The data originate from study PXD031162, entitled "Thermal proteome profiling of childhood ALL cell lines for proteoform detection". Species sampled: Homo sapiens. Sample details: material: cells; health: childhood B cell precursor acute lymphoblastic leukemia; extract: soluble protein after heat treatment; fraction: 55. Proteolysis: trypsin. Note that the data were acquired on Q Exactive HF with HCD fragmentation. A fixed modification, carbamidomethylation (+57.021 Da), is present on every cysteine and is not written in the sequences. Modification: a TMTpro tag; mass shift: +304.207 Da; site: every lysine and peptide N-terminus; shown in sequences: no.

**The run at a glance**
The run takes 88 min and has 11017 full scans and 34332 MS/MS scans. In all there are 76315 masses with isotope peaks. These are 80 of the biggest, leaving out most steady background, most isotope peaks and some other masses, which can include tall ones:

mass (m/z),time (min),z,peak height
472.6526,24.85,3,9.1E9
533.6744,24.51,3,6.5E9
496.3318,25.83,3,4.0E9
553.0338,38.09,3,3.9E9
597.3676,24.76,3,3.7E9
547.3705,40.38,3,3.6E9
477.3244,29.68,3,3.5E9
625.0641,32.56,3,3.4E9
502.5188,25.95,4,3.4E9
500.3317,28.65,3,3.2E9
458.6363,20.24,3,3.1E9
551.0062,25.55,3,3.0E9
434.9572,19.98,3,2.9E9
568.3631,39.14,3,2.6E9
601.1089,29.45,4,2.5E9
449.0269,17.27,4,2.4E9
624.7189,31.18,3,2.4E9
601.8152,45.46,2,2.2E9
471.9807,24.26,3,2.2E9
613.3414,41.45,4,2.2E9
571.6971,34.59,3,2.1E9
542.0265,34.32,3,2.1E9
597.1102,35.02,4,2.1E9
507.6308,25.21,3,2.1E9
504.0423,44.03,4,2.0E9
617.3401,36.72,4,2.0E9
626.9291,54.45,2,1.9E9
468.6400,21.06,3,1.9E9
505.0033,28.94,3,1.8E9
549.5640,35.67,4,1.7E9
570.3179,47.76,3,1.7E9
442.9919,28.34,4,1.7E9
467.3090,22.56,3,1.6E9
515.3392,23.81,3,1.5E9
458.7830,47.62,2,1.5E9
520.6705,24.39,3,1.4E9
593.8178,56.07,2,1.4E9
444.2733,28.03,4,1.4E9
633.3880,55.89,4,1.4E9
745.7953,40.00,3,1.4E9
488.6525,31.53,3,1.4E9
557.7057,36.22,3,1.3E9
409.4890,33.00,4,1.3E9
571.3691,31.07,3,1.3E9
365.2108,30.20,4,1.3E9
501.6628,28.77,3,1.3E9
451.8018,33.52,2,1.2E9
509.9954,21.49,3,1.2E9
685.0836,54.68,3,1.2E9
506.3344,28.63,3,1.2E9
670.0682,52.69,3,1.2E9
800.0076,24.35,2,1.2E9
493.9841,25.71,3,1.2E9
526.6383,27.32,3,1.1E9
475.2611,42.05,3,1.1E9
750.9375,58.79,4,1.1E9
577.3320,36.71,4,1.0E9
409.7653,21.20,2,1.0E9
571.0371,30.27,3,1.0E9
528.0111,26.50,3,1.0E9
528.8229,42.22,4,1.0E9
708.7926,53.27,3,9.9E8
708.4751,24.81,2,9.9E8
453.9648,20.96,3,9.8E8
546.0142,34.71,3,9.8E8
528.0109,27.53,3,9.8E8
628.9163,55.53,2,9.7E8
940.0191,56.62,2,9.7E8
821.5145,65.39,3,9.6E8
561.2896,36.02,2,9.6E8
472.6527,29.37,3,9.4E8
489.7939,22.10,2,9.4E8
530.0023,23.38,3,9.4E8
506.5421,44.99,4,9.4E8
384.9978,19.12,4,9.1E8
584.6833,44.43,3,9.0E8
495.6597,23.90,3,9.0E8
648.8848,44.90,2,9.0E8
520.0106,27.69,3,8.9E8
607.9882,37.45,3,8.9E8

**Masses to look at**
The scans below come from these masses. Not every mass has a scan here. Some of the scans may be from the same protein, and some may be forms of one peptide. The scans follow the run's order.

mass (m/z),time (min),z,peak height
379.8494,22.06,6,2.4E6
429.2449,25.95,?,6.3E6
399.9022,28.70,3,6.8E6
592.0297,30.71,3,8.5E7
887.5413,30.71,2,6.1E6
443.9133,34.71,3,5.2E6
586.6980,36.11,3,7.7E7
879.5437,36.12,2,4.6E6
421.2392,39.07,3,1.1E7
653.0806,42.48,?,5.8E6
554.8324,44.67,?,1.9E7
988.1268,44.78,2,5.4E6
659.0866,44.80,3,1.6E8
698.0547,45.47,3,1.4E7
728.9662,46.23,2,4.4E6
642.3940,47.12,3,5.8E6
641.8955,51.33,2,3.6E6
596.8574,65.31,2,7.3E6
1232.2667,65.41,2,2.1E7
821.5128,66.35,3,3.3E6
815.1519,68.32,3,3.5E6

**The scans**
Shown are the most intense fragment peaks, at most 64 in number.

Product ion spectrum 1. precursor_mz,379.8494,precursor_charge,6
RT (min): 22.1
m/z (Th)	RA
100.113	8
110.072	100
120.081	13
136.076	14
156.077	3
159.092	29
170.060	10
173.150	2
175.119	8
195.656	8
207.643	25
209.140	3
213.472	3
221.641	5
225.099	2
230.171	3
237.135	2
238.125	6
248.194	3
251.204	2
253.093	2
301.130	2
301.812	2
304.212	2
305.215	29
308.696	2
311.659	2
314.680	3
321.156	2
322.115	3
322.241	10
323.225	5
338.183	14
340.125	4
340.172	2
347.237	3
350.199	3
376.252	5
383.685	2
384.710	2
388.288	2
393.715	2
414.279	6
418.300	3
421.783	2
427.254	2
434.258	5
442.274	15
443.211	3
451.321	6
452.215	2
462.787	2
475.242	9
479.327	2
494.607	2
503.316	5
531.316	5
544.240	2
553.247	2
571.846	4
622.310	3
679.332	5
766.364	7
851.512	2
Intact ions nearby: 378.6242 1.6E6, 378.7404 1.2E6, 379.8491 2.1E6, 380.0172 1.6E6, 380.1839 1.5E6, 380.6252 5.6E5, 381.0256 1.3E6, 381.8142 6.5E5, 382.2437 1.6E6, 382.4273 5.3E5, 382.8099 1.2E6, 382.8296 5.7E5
Fragment assignments:
110.072 → imm. H
120.081 → imm. F
136.076 → imm. Y
159.092 → imm. W
175.119 → y1
209.140 → int. HV-CO
221.641 → b1++
225.099 → int. HS
237.135 → int. HV
238.125 → y3++
253.093 → int. DH
301.130 → int. HY
301.812 → y7+++
305.215 → whole tag
311.659 → y4++
314.680 → b2++
321.156 → y2-NH3
322.115 → int. SDH-H2O
338.183 → y2
340.125 → int. SDH
340.172 → y5++
350.199 → b3++
383.685 → y6++
384.710 → b4-H2O++
393.715 → b4++
414.279 → a1
442.274 → b1
443.211 → y7-H2O++
452.215 → y7++
475.242 → y3
544.240 → y9-H2O++
553.247 → y9++
622.310 → y4
679.332 → y5
766.364 → y6
Shortlist:
* HWASM(ox)HVSDHSGFHYR, 0.99
Protein: Protein prenyltransferase alpha subunit repeat-containing protein 1 (PTAR1, Q7Z6K3)

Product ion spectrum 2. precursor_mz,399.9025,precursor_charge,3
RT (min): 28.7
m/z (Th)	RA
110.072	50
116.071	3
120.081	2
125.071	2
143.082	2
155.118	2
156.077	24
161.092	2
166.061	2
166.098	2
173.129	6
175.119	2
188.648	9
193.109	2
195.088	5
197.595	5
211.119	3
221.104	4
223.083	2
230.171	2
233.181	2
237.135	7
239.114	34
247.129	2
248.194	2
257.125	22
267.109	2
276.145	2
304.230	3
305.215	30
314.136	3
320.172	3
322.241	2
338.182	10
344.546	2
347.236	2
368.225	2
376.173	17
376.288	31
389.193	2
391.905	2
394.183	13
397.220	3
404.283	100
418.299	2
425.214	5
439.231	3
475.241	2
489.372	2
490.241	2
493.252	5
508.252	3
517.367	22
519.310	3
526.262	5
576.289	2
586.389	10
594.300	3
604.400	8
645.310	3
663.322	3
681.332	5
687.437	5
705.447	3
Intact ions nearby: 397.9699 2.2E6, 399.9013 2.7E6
Fragment assignments:
110.072 → imm. H
156.077 → y1
197.595 → y3++
237.135 → int. VH
239.114 → y2-H2O
247.129 → y4++
257.125 → y2
305.215 → whole tag
320.172 → int. TVH-H2O
338.182 → int. TVH
376.173 → y3-H2O
376.288 → a1
394.183 → y3
404.283 → b1
425.214 → int. STVH
439.231 → int. TVHT
475.241 → y4-H2O
489.372 → a2
493.252 → y4
517.367 → b2
576.289 → y5-H2O
586.389 → b3-H2O
594.300 → y5
604.400 → b3
663.322 → y6-H2O
681.332 → y6
687.437 → b4-H2O
705.447 → b4
Shortlist:
* VLSTVHTH, 0.99
Protein: Aminoacyl tRNA synthase complex-interacting multifunctional protein 2 (AIMP2, Q13155)

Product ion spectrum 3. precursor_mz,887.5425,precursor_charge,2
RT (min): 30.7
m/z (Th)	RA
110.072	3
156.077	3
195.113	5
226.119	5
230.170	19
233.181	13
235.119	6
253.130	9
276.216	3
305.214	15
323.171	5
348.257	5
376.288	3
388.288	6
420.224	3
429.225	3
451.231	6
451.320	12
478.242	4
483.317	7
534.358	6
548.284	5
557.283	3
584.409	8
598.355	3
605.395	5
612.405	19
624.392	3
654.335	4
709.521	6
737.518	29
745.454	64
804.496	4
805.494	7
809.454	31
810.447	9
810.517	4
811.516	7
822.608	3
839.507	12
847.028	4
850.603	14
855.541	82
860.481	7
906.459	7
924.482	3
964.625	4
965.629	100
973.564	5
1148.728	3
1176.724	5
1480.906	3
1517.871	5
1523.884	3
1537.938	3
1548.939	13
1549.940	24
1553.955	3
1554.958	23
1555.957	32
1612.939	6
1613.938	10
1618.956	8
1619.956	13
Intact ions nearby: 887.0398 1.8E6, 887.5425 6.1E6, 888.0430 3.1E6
Fragment assignments:
305.214 → whole tag
451.320 → y1
534.358 → y2-CH4SO
598.355 → y2
709.521 → a1
737.518 → b1
745.454 → y4-CH4SO
809.454 → y4
822.608 → a2
850.603 → b2
855.541 → precursor-CH4SO++
860.481 → y5-CH4SO
924.482 → y5
965.629 → b3
973.564 → y6-CH4SO
1148.728 → a5
1176.724 → b5
Shortlist:
* KIDPNM(ox)K, 0.98
Protein: Cytoplasmic dynein 1 light intermediate chain 1 (DYNC1LI1, Q9Y6G9)

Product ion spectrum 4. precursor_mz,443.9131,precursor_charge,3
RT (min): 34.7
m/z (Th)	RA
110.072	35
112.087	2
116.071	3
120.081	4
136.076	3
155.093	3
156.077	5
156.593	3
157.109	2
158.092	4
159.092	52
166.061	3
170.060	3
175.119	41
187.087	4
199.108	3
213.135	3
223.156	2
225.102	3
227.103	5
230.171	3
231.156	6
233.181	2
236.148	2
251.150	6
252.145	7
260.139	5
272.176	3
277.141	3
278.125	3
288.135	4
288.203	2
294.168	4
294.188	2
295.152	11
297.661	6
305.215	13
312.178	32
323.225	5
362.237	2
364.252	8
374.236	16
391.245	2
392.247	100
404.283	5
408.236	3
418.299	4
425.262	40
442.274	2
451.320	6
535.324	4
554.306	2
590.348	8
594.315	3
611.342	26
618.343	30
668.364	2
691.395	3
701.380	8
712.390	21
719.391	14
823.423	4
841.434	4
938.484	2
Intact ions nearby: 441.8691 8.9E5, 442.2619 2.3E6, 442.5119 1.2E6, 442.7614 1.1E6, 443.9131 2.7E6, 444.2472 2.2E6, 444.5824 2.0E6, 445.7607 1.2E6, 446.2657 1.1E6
Fragment assignments:
110.072 → imm. H
112.087 → imm. R-NH3
156.593 → y2++
157.109 → y1-H2O
158.092 → y1-NH3
159.092 → imm. W
175.119 → y1
199.108 → int. PE-CO
213.135 → y3++
223.156 → int. IH-CO
227.103 → int. PE
251.150 → int. IH
260.139 → int. TW-CO
288.135 → int. TW
294.168 → y2-H2O
295.152 → y2-NH3
297.661 → y4-NH3++
305.215 → whole tag
312.178 → y2
364.252 → a1
392.247 → b1
408.236 → y3-NH3
425.262 → y3
590.348 → a3
594.315 → y4-NH3
611.342 → y4
618.343 → b3
691.395 → a4
701.380 → b4-H2O
712.390 → y5
719.391 → b4
823.423 → y6-H2O
841.434 → y6
938.484 → y7
Shortlist:
* SPETWIHR, 0.99
Protein: Protein prenyltransferase alpha subunit repeat-containing protein 1 (PTAR1, Q7Z6K3)

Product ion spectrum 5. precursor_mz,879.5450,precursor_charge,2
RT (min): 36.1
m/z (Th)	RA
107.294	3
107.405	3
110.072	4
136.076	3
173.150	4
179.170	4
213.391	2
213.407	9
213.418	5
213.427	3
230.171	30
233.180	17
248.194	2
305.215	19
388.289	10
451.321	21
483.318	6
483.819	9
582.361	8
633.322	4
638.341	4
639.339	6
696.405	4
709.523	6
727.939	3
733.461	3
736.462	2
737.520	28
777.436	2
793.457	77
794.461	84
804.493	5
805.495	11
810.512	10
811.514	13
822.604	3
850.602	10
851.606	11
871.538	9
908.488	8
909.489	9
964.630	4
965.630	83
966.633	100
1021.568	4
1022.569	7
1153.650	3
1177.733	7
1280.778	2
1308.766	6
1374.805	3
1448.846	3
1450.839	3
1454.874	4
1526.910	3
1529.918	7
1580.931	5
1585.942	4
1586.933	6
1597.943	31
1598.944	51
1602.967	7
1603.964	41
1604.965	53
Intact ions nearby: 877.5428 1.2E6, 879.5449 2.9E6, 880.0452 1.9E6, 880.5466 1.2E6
Against scan 3, this peptide measures about 16.00 Da lighter. The peaks in common include that scan's b1, b2, b3 and y1. Shifted by that mass: scan 3's y2 to 582.361, y4 to 793.457, y5 to 908.488.
Fragment assignments:
305.215 → whole tag
451.321 → y1
582.361 → y2
696.405 → y3
709.523 → a1
737.520 → b1
793.457 → y4
822.604 → a2
850.602 → b2
908.488 → y5
909.489 → y5 M+1
965.630 → b3
966.633 → b3 M+1
1021.568 → y6
Shortlist:
* KIDPNMK, 0.99
Protein: Cytoplasmic dynein 1 light intermediate chain 1 (DYNC1LI1, Q9Y6G9)

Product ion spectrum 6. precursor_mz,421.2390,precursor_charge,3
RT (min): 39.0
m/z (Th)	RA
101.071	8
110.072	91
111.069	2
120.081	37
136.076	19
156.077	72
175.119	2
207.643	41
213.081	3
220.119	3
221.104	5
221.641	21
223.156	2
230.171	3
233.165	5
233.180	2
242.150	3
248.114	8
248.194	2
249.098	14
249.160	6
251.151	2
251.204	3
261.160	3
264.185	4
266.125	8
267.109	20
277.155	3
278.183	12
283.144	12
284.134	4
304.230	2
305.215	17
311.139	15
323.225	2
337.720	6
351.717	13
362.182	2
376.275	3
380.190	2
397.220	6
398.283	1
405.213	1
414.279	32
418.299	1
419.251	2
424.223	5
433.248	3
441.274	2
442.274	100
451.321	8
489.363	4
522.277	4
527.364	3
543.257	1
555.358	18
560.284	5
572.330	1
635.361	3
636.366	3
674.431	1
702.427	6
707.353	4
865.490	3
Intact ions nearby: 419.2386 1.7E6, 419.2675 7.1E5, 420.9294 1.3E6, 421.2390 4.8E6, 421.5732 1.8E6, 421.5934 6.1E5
Fragment assignments:
101.071 → imm. Q
110.072 → imm. H
120.081 → imm. F
136.076 → imm. Y
156.077 → y1
221.641 → b1++
233.165 → int. IF-CO
242.150 → int. LQ
249.160 → int. YL-CO
261.160 → int. IF
266.125 → y2-H2O
267.109 → y2-NH3
277.155 → int. YL
278.183 → b2++
283.144 → int. FY-CO
284.134 → y2
305.215 → whole tag
311.139 → int. FY
351.717 → b3++
380.190 → y3-NH3
397.220 → y3
405.213 → int. YLQ
414.279 → a1
424.223 → int. IFY
433.248 → b4++
442.274 → b1
527.364 → a2
543.257 → y4-NH3
555.358 → b2
560.284 → y4
674.431 → a3
702.427 → b3
707.353 → y5
865.490 → b4
Shortlist:
* HIFYLQH, 0.99
Protein: Protein prenyltransferase alpha subunit repeat-containing protein 1 (PTAR1, Q7Z6K3)

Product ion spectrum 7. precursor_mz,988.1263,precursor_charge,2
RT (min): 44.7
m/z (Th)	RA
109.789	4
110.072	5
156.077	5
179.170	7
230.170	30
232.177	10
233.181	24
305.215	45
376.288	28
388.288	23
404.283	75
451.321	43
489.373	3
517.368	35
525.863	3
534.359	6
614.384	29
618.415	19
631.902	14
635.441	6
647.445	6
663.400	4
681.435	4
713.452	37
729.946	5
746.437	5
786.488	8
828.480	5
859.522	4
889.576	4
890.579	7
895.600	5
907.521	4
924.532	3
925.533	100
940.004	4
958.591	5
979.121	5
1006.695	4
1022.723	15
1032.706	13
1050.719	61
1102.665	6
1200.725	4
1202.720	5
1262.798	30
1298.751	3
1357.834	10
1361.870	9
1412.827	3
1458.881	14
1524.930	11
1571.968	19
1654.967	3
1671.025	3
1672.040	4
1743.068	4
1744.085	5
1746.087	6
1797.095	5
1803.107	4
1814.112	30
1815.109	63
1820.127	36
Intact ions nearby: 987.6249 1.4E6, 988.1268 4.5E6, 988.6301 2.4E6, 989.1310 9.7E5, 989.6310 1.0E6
Fragment assignments:
305.215 → whole tag
376.288 → a1
404.283 → b1
451.321 → y1
489.373 → a2
517.368 → b2
525.863 → b4++
534.359 → int. TK
614.384 → y2
618.415 → b3
631.902 → b6++
647.445 → int. ITK
681.435 → b7++
713.452 → y3
729.946 → y7++
746.437 → int. TKPD
786.488 → y8++
828.480 → y4
907.521 → y5-H2O
925.533 → y5
979.121 → precursor-H2O++
1022.723 → a4
1032.706 → b4-H2O
1050.719 → b4
1262.798 → b6
1357.834 → y6
1361.870 → b7
1458.881 → y7
1524.930 → b8
1571.968 → y8
Shortlist:
* VITKPDVYK, 0.99
Protein: Nascent polypeptide-associated complex subunit alpha (NACA, Q13765) (or a close relative)

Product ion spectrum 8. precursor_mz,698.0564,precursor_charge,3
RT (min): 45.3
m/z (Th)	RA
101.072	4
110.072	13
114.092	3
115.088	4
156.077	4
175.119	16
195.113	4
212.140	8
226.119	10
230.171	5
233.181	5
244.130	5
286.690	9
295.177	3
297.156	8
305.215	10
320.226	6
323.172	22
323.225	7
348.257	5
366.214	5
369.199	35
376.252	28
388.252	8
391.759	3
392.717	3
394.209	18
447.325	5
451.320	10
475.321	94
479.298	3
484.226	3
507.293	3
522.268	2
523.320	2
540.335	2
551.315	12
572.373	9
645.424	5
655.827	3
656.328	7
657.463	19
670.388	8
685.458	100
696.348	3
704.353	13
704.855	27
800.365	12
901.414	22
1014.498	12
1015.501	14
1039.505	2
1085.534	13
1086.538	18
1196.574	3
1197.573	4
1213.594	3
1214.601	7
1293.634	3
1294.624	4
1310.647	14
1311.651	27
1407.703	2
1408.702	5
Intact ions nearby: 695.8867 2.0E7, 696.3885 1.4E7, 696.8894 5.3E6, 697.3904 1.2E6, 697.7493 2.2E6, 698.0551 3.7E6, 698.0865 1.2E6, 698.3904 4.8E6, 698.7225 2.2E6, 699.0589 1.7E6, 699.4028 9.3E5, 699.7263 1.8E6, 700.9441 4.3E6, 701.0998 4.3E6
Fragment assignments:
101.072 → imm. Q
110.072 → imm. H
175.119 → y1
195.113 → int. PP
226.119 → int. PQ
297.156 → int. PQA
305.215 → whole tag
323.172 → int. PPQ
348.257 → a1
369.199 → y3
376.252 → b1
394.209 → int. PPQA
447.325 → a2
475.321 → b2
484.226 → y4
507.293 → int. PPQAL
572.373 → b3
655.827 → y12++
657.463 → a4
685.458 → b4
704.353 → y13++
800.365 → y7
901.414 → y8
1014.498 → y9
1015.501 → y9 M+1
1085.534 → y10
1196.574 → y11-NH3
1197.573 → y11-NH3 M+1
1213.594 → y11
1310.647 → y12
1407.703 → y13
Shortlist:
* AVPLPPQALTTSQDGHR, 0.99
Protein: FK506-binding protein 15 (FKBP15, Q5T1M5)

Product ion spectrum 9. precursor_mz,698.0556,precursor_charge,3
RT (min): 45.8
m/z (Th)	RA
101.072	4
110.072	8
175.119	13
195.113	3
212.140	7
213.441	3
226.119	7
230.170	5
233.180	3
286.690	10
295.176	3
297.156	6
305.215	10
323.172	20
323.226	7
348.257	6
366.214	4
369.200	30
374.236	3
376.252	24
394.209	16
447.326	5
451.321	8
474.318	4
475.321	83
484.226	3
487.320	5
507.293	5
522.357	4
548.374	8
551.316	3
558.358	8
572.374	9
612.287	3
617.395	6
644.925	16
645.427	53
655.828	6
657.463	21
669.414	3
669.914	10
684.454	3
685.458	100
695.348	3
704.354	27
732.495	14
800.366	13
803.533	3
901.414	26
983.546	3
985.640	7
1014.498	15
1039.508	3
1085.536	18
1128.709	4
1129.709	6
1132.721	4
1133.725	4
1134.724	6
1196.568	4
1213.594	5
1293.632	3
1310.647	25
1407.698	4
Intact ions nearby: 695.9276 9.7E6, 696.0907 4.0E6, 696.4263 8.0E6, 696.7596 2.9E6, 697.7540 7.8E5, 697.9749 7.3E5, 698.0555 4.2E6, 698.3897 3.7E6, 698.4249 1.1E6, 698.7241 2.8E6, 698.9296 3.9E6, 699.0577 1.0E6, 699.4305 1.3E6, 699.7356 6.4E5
Same precursor as scan 8. The peaks in common include scan 8's y8, y9, y10, y11, y12, y12++, y13 and y13++.
Fragment assignments:
101.072 → imm. Q
110.072 → imm. H
175.119 → y1
195.113 → int. PP
226.119 → int. PQ
297.156 → int. PQA
305.215 → whole tag
323.172 → int. PPQ
348.257 → a1
369.200 → y3
376.252 → b1
394.209 → int. PPQA
447.326 → a2
475.321 → b2
484.226 → y4
507.293 → int. PPQAL
572.374 → b3
612.287 → y5
655.828 → y12++
657.463 → a4
685.458 → b4
695.348 → y13-H2O++
704.354 → y13++
800.366 → y7
901.414 → y8
1014.498 → y9
1085.536 → y10
1196.568 → y11-NH3
1213.594 → y11
1293.632 → y12-NH3
1310.647 → y12
1407.698 → y13
Shortlist:
* AVPLPPQALTTSQDGHR, 0.99
Protein: FK506-binding protein 15 (FKBP15, Q5T1M5)

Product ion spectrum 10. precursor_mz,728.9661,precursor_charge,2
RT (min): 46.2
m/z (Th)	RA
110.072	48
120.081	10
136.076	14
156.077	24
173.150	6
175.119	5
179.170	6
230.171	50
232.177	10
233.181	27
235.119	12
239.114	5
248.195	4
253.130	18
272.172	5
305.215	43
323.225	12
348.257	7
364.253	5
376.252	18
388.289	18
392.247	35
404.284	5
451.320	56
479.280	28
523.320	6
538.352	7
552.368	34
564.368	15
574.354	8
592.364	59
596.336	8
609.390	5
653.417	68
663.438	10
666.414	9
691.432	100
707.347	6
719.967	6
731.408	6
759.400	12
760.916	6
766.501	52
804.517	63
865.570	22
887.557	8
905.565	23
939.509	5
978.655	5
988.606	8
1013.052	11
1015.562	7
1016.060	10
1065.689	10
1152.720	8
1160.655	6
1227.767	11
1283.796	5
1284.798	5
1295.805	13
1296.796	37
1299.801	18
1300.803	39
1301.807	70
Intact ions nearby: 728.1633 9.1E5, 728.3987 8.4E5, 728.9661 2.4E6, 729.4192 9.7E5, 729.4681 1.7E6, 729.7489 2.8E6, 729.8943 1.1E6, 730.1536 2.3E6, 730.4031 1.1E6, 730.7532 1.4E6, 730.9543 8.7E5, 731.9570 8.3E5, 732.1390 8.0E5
Fragment assignments:
305.215 → whole tag
364.253 → a1
392.247 → b1
451.320 → y1
479.280 → b2
552.368 → y2
564.368 → a3
574.354 → b3-H2O
592.364 → b3
653.417 → y3
663.438 → a4
691.432 → b4
719.967 → precursor-H2O++
766.501 → y4
804.517 → b5
865.570 → y5
887.557 → b6-H2O
905.565 → b6
978.655 → y6
988.606 → b7-H2O
1065.689 → y7
Shortlist:
* SSLVITTK, 0.99
Protein: Voltage-gated potassium channel subunit beta-2 (KCNAB2, Q13303) (or a close relative)

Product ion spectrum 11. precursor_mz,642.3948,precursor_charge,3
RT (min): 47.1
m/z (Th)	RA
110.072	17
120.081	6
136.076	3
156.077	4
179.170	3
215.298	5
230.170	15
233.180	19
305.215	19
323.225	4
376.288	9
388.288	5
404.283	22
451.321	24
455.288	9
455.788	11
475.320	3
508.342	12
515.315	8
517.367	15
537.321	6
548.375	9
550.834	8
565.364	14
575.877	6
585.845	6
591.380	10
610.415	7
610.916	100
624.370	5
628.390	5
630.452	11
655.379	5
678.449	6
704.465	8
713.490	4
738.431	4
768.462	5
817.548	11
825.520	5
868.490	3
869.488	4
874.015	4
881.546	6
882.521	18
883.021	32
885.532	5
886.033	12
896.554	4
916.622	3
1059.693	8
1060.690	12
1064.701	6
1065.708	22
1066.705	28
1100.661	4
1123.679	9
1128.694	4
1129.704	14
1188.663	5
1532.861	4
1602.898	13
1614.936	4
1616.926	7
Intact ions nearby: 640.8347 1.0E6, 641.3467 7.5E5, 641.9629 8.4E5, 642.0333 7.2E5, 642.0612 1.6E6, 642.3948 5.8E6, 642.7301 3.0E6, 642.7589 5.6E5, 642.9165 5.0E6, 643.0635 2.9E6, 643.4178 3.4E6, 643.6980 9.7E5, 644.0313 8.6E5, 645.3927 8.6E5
Fragment assignments:
120.081 → imm. F
136.076 → imm. Y
305.215 → whole tag
451.321 → y1
515.315 → b3++
550.834 → b4++
565.364 → y2
624.370 → b5++
678.449 → y3
825.520 → y4
896.554 → y5
1100.661 → b4
1188.663 → y7
Shortlist:
* KYEAFLNK, 0.90
Protein: Serine/threonine-protein kinase TBK1 (TBK1, Q9UHD2)

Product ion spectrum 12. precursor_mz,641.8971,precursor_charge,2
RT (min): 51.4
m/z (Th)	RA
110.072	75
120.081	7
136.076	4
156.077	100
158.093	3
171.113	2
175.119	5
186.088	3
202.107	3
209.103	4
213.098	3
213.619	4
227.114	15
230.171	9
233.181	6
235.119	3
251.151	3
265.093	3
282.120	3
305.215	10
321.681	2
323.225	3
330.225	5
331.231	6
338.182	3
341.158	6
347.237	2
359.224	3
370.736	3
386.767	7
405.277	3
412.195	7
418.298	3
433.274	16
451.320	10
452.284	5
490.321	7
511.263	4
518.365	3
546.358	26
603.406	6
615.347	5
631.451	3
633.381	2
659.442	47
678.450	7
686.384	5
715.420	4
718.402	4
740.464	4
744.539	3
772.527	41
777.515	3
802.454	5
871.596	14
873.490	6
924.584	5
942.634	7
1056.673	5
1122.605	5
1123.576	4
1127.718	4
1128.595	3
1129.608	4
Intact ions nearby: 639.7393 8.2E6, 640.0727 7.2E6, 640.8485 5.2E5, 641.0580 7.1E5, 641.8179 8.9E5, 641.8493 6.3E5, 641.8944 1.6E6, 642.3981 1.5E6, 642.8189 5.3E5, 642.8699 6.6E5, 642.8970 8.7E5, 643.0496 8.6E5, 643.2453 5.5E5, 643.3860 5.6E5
Fragment assignments:
110.072 → imm. H
156.077 → y1
158.093 → int. AN-CO
171.113 → int. VA
186.088 → int. AN
209.103 → y2-H2O
227.114 → y2
305.215 → whole tag
341.158 → y3
405.277 → a1
412.195 → y4
433.274 → b1
511.263 → y5
518.365 → a2
546.358 → b2
631.451 → a3
633.381 → precursor-NH3++
659.442 → b3
772.527 → b4
871.596 → b5
942.634 → b6
1056.673 → b7
1127.718 → b8
Shortlist:
* QLLIVANAH, 0.50
* QLILVANAH, 0.50
Protein: CCR4-NOT transcription complex subunit 6-like (CNOT6L, Q96LI5) (or a close relative)

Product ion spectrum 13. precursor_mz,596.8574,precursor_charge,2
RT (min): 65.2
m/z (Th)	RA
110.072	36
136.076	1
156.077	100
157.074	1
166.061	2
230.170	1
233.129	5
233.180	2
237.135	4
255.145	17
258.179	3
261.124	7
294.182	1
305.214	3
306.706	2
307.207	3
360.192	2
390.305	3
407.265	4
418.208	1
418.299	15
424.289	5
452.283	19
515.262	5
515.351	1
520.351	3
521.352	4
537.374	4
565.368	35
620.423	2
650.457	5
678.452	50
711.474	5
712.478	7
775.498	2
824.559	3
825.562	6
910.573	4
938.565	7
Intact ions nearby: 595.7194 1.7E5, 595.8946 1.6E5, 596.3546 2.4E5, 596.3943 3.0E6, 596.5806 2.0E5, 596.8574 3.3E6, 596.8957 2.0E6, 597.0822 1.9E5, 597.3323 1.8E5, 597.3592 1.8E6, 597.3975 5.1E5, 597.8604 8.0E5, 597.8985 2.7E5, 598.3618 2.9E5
Fragment assignments:
110.072 → imm. H
136.076 → imm. Y
156.077 → y1
233.129 → int. PY-CO
237.135 → y2-H2O
255.145 → y2
261.124 → int. PY
305.214 → whole tag
360.192 → int. PYV
418.208 → y3
424.289 → a1
452.283 → b1
515.262 → y4
537.374 → a2
565.368 → b2
650.457 → a3
678.452 → b3
775.498 → b4
910.573 → a5
938.565 → b5
Shortlist:
* FLLPYVH, 0.99
Protein: Protein prenyltransferase alpha subunit repeat-containing protein 1 (PTAR1, Q7Z6K3)

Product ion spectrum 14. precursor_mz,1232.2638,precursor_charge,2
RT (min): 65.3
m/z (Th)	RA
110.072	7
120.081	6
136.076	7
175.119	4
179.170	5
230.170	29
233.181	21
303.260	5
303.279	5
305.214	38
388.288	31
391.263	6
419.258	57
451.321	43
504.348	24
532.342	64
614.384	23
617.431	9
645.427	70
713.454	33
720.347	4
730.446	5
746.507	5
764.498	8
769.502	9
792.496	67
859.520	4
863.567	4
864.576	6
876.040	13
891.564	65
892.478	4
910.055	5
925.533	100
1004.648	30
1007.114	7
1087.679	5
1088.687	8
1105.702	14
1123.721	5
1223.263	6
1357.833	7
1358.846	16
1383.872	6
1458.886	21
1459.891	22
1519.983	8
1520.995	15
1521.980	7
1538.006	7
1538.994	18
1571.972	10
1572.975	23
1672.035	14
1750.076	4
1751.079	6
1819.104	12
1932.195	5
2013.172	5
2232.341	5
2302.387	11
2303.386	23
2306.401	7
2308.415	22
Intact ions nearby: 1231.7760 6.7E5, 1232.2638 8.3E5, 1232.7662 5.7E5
Fragment assignments:
120.081 → imm. F
136.076 → imm. Y
305.214 → whole tag
391.263 → a1
419.258 → b1
451.321 → y1
504.348 → a2
532.342 → b2
614.384 → y2
617.431 → a3
645.427 → b3
713.454 → y3
746.507 → int. VITK
764.498 → a4
769.502 → b8++
792.496 → b4
863.567 → a5
864.576 → a5 M+1
891.564 → b5
925.533 → y5
1004.648 → b6
1087.679 → b7-H2O
1088.687 → b7-H2O M+1
1105.702 → b7
1223.263 → precursor-NH3++
1357.833 → y6
1358.846 → y6 M+1
1458.886 → y7
1459.891 → y7 M+1
1519.983 → b8-H2O
1520.995 → b8-H2O M+1
1538.006 → b8
1571.972 → y8
1572.975 → y8 M+1
1750.076 → b10
1751.079 → b10 M+1
Shortlist:
* NILFVITKPDVYK picked at isotope +1, 0.99
Protein: Nascent polypeptide-associated complex subunit alpha (NACA, Q13765) (or a close relative)

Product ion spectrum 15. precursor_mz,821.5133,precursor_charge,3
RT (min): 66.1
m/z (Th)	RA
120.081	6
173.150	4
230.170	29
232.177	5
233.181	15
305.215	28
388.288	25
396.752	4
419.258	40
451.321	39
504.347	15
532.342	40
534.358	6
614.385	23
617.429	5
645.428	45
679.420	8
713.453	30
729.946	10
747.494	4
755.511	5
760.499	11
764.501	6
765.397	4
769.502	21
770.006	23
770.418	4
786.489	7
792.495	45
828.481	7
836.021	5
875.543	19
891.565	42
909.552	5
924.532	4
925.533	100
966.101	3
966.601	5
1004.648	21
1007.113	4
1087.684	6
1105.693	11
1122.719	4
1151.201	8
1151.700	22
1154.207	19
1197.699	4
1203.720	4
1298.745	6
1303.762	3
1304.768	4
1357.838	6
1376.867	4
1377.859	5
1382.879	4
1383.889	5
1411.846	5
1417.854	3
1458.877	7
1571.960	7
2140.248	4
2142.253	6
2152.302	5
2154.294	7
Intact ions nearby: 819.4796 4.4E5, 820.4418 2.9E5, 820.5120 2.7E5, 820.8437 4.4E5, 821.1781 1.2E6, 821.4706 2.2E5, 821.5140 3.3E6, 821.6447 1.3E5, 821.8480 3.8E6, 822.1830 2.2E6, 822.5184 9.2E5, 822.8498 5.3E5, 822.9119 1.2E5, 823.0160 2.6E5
Relative to scan 7, the neutral mass is about 487.28 Da heavier. Recurring here: that scan's y3, y4, y5, y6, y7, y7++, y8 and y8++. Shifted by that mass, divided by the ion's charge: scan 7's b1 to 891.565 (b5 here), b2 to 1004.648 (b6 here), b3 to 1105.693 (b7 here), b4++ to 769.502 (b8++ here), b6++ to 875.543 (b10++ here).
Fragment assignments:
120.081 → imm. F
305.215 → whole tag
419.258 → b1
451.321 → y1
504.347 → a2
532.342 → b2
534.358 → int. TK
614.385 → y2
617.429 → a3
645.428 → b3
679.420 → y6++
713.453 → y3
729.946 → y7++
760.499 → b8-H2O++
764.501 → a4
769.502 → b8++
770.006 → b8++ M+1
786.489 → y8++
792.495 → b4
828.481 → y4
836.021 → y9++
875.543 → b10++
891.565 → b5
909.552 → y10++
925.533 → y5
966.101 → y11++
966.601 → y11++ M+1
1004.648 → b6
1087.684 → b7-H2O
1105.693 → b7
1357.838 → y6
1458.877 → y7
1571.960 → y8
Shortlist:
* NILFVITKPDVYK, 0.99
Protein: Nascent polypeptide-associated complex subunit alpha (NACA, Q13765) (or a close relative)

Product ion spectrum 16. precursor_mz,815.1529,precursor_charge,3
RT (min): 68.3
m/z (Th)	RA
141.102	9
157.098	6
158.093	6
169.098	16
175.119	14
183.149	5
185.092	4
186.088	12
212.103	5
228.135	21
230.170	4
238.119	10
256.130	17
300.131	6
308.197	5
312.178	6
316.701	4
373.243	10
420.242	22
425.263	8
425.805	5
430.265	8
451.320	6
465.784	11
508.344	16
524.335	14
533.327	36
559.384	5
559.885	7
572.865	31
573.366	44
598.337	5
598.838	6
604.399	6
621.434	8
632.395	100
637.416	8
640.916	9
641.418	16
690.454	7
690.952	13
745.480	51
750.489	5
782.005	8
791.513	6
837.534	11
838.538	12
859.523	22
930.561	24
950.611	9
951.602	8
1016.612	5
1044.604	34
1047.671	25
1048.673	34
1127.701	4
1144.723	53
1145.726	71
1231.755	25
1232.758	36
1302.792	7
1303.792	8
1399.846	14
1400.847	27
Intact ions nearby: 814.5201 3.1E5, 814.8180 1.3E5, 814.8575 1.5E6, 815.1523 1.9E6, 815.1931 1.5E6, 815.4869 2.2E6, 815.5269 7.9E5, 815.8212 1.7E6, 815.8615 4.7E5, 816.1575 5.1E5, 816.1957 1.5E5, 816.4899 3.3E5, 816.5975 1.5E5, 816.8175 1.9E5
Fragment assignments:
141.102 → int. PA-CO
157.098 → int. SP-CO
158.093 → y1-NH3
169.098 → int. PA
175.119 → y1
185.092 → int. SP
186.088 → int. NA
212.103 → int. NP
228.135 → int. IN
238.119 → int. PAS-H2O
256.130 → int. PAS
300.131 → int. NAN
308.197 → int. PPL
312.178 → y2
420.242 → b1
425.263 → y3
524.335 → y4
533.327 → b2
572.865 → y10++
604.399 → a3
632.395 → b3
637.416 → y5
745.480 → b4
837.534 → y7
859.523 → b5
930.561 → b6
950.611 → y8
1016.612 → a7
1044.604 → b7
1047.671 → y9
1127.701 → y10-NH3
1144.723 → y10
1145.726 → y10 M+1
1231.755 → y11
1232.758 → y11 M+1
1302.792 → y12
1303.792 → y12 M+1
1399.846 → y13
Shortlist:
* DIVINANPASPPLSLLVLHR, 0.99
Protein: Aminoacyl tRNA synthase complex-interacting multifunctional protein 2 (AIMP2, Q13155)

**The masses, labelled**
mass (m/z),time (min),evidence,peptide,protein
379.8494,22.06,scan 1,HWASM(ox)HVSDHSGFHYR,PTAR1
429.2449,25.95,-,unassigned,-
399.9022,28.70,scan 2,VLSTVHTH,AIMP2
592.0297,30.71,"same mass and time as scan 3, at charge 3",KIDPNM(ox)K,DYNC1LI1
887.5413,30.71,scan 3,KIDPNM(ox)K,DYNC1LI1
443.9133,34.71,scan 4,SPETWIHR,PTAR1
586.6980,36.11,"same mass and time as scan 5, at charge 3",KIDPNMK,DYNC1LI1
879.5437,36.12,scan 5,KIDPNMK,DYNC1LI1
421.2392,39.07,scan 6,HIFYLQH,PTAR1
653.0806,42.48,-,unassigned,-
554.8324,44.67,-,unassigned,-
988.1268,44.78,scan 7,VITKPDVYK,NACA (or a close relative)
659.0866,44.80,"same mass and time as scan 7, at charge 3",VITKPDVYK,NACA (or a close relative)
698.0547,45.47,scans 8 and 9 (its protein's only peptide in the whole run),AVPLPPQALTTSQDGHR,FKBP15 (rests on one peptide)
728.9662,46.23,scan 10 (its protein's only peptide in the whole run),SSLVITTK,KCNAB2 (or a close relative) (rests on one peptide)
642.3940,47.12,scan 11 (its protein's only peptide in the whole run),KYEAFLNK,TBK1 (rests on one peptide)
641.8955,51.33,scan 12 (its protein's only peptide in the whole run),QLLIVANAH (I or L uncertain),CNOT6L (or a close relative) (rests on one peptide)
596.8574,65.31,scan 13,FLLPYVH,PTAR1
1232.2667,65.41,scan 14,NILFVITKPDVYK picked at isotope +1,NACA (or a close relative)
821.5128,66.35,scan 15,NILFVITKPDVYK,NACA (or a close relative)
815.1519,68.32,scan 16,DIVINANPASPPLSLLVLHR,AIMP2

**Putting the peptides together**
- Scans 1, 4, 6 and 13: 4 peptides of Protein prenyltransferase alpha subunit repeat-containing protein 1 (PTAR1, Q7Z6K3). These scans cover residues 63-69, 136-143, 225-240 and 318-324 of its 402 residues.
- Scans 2 and 16: 2 peptides of Aminoacyl tRNA synthase complex-interacting multifunctional protein 2 (AIMP2, Q13155). These scans cover residues 121-140 and 148-155 of its 320 residues.
- Scans 7, 14 and 15: 2 peptides of Nascent polypeptide-associated complex subunit alpha (NACA, Q13765). These scans cover residues 101-113 of its 215 residues. Each could also come from a close relative.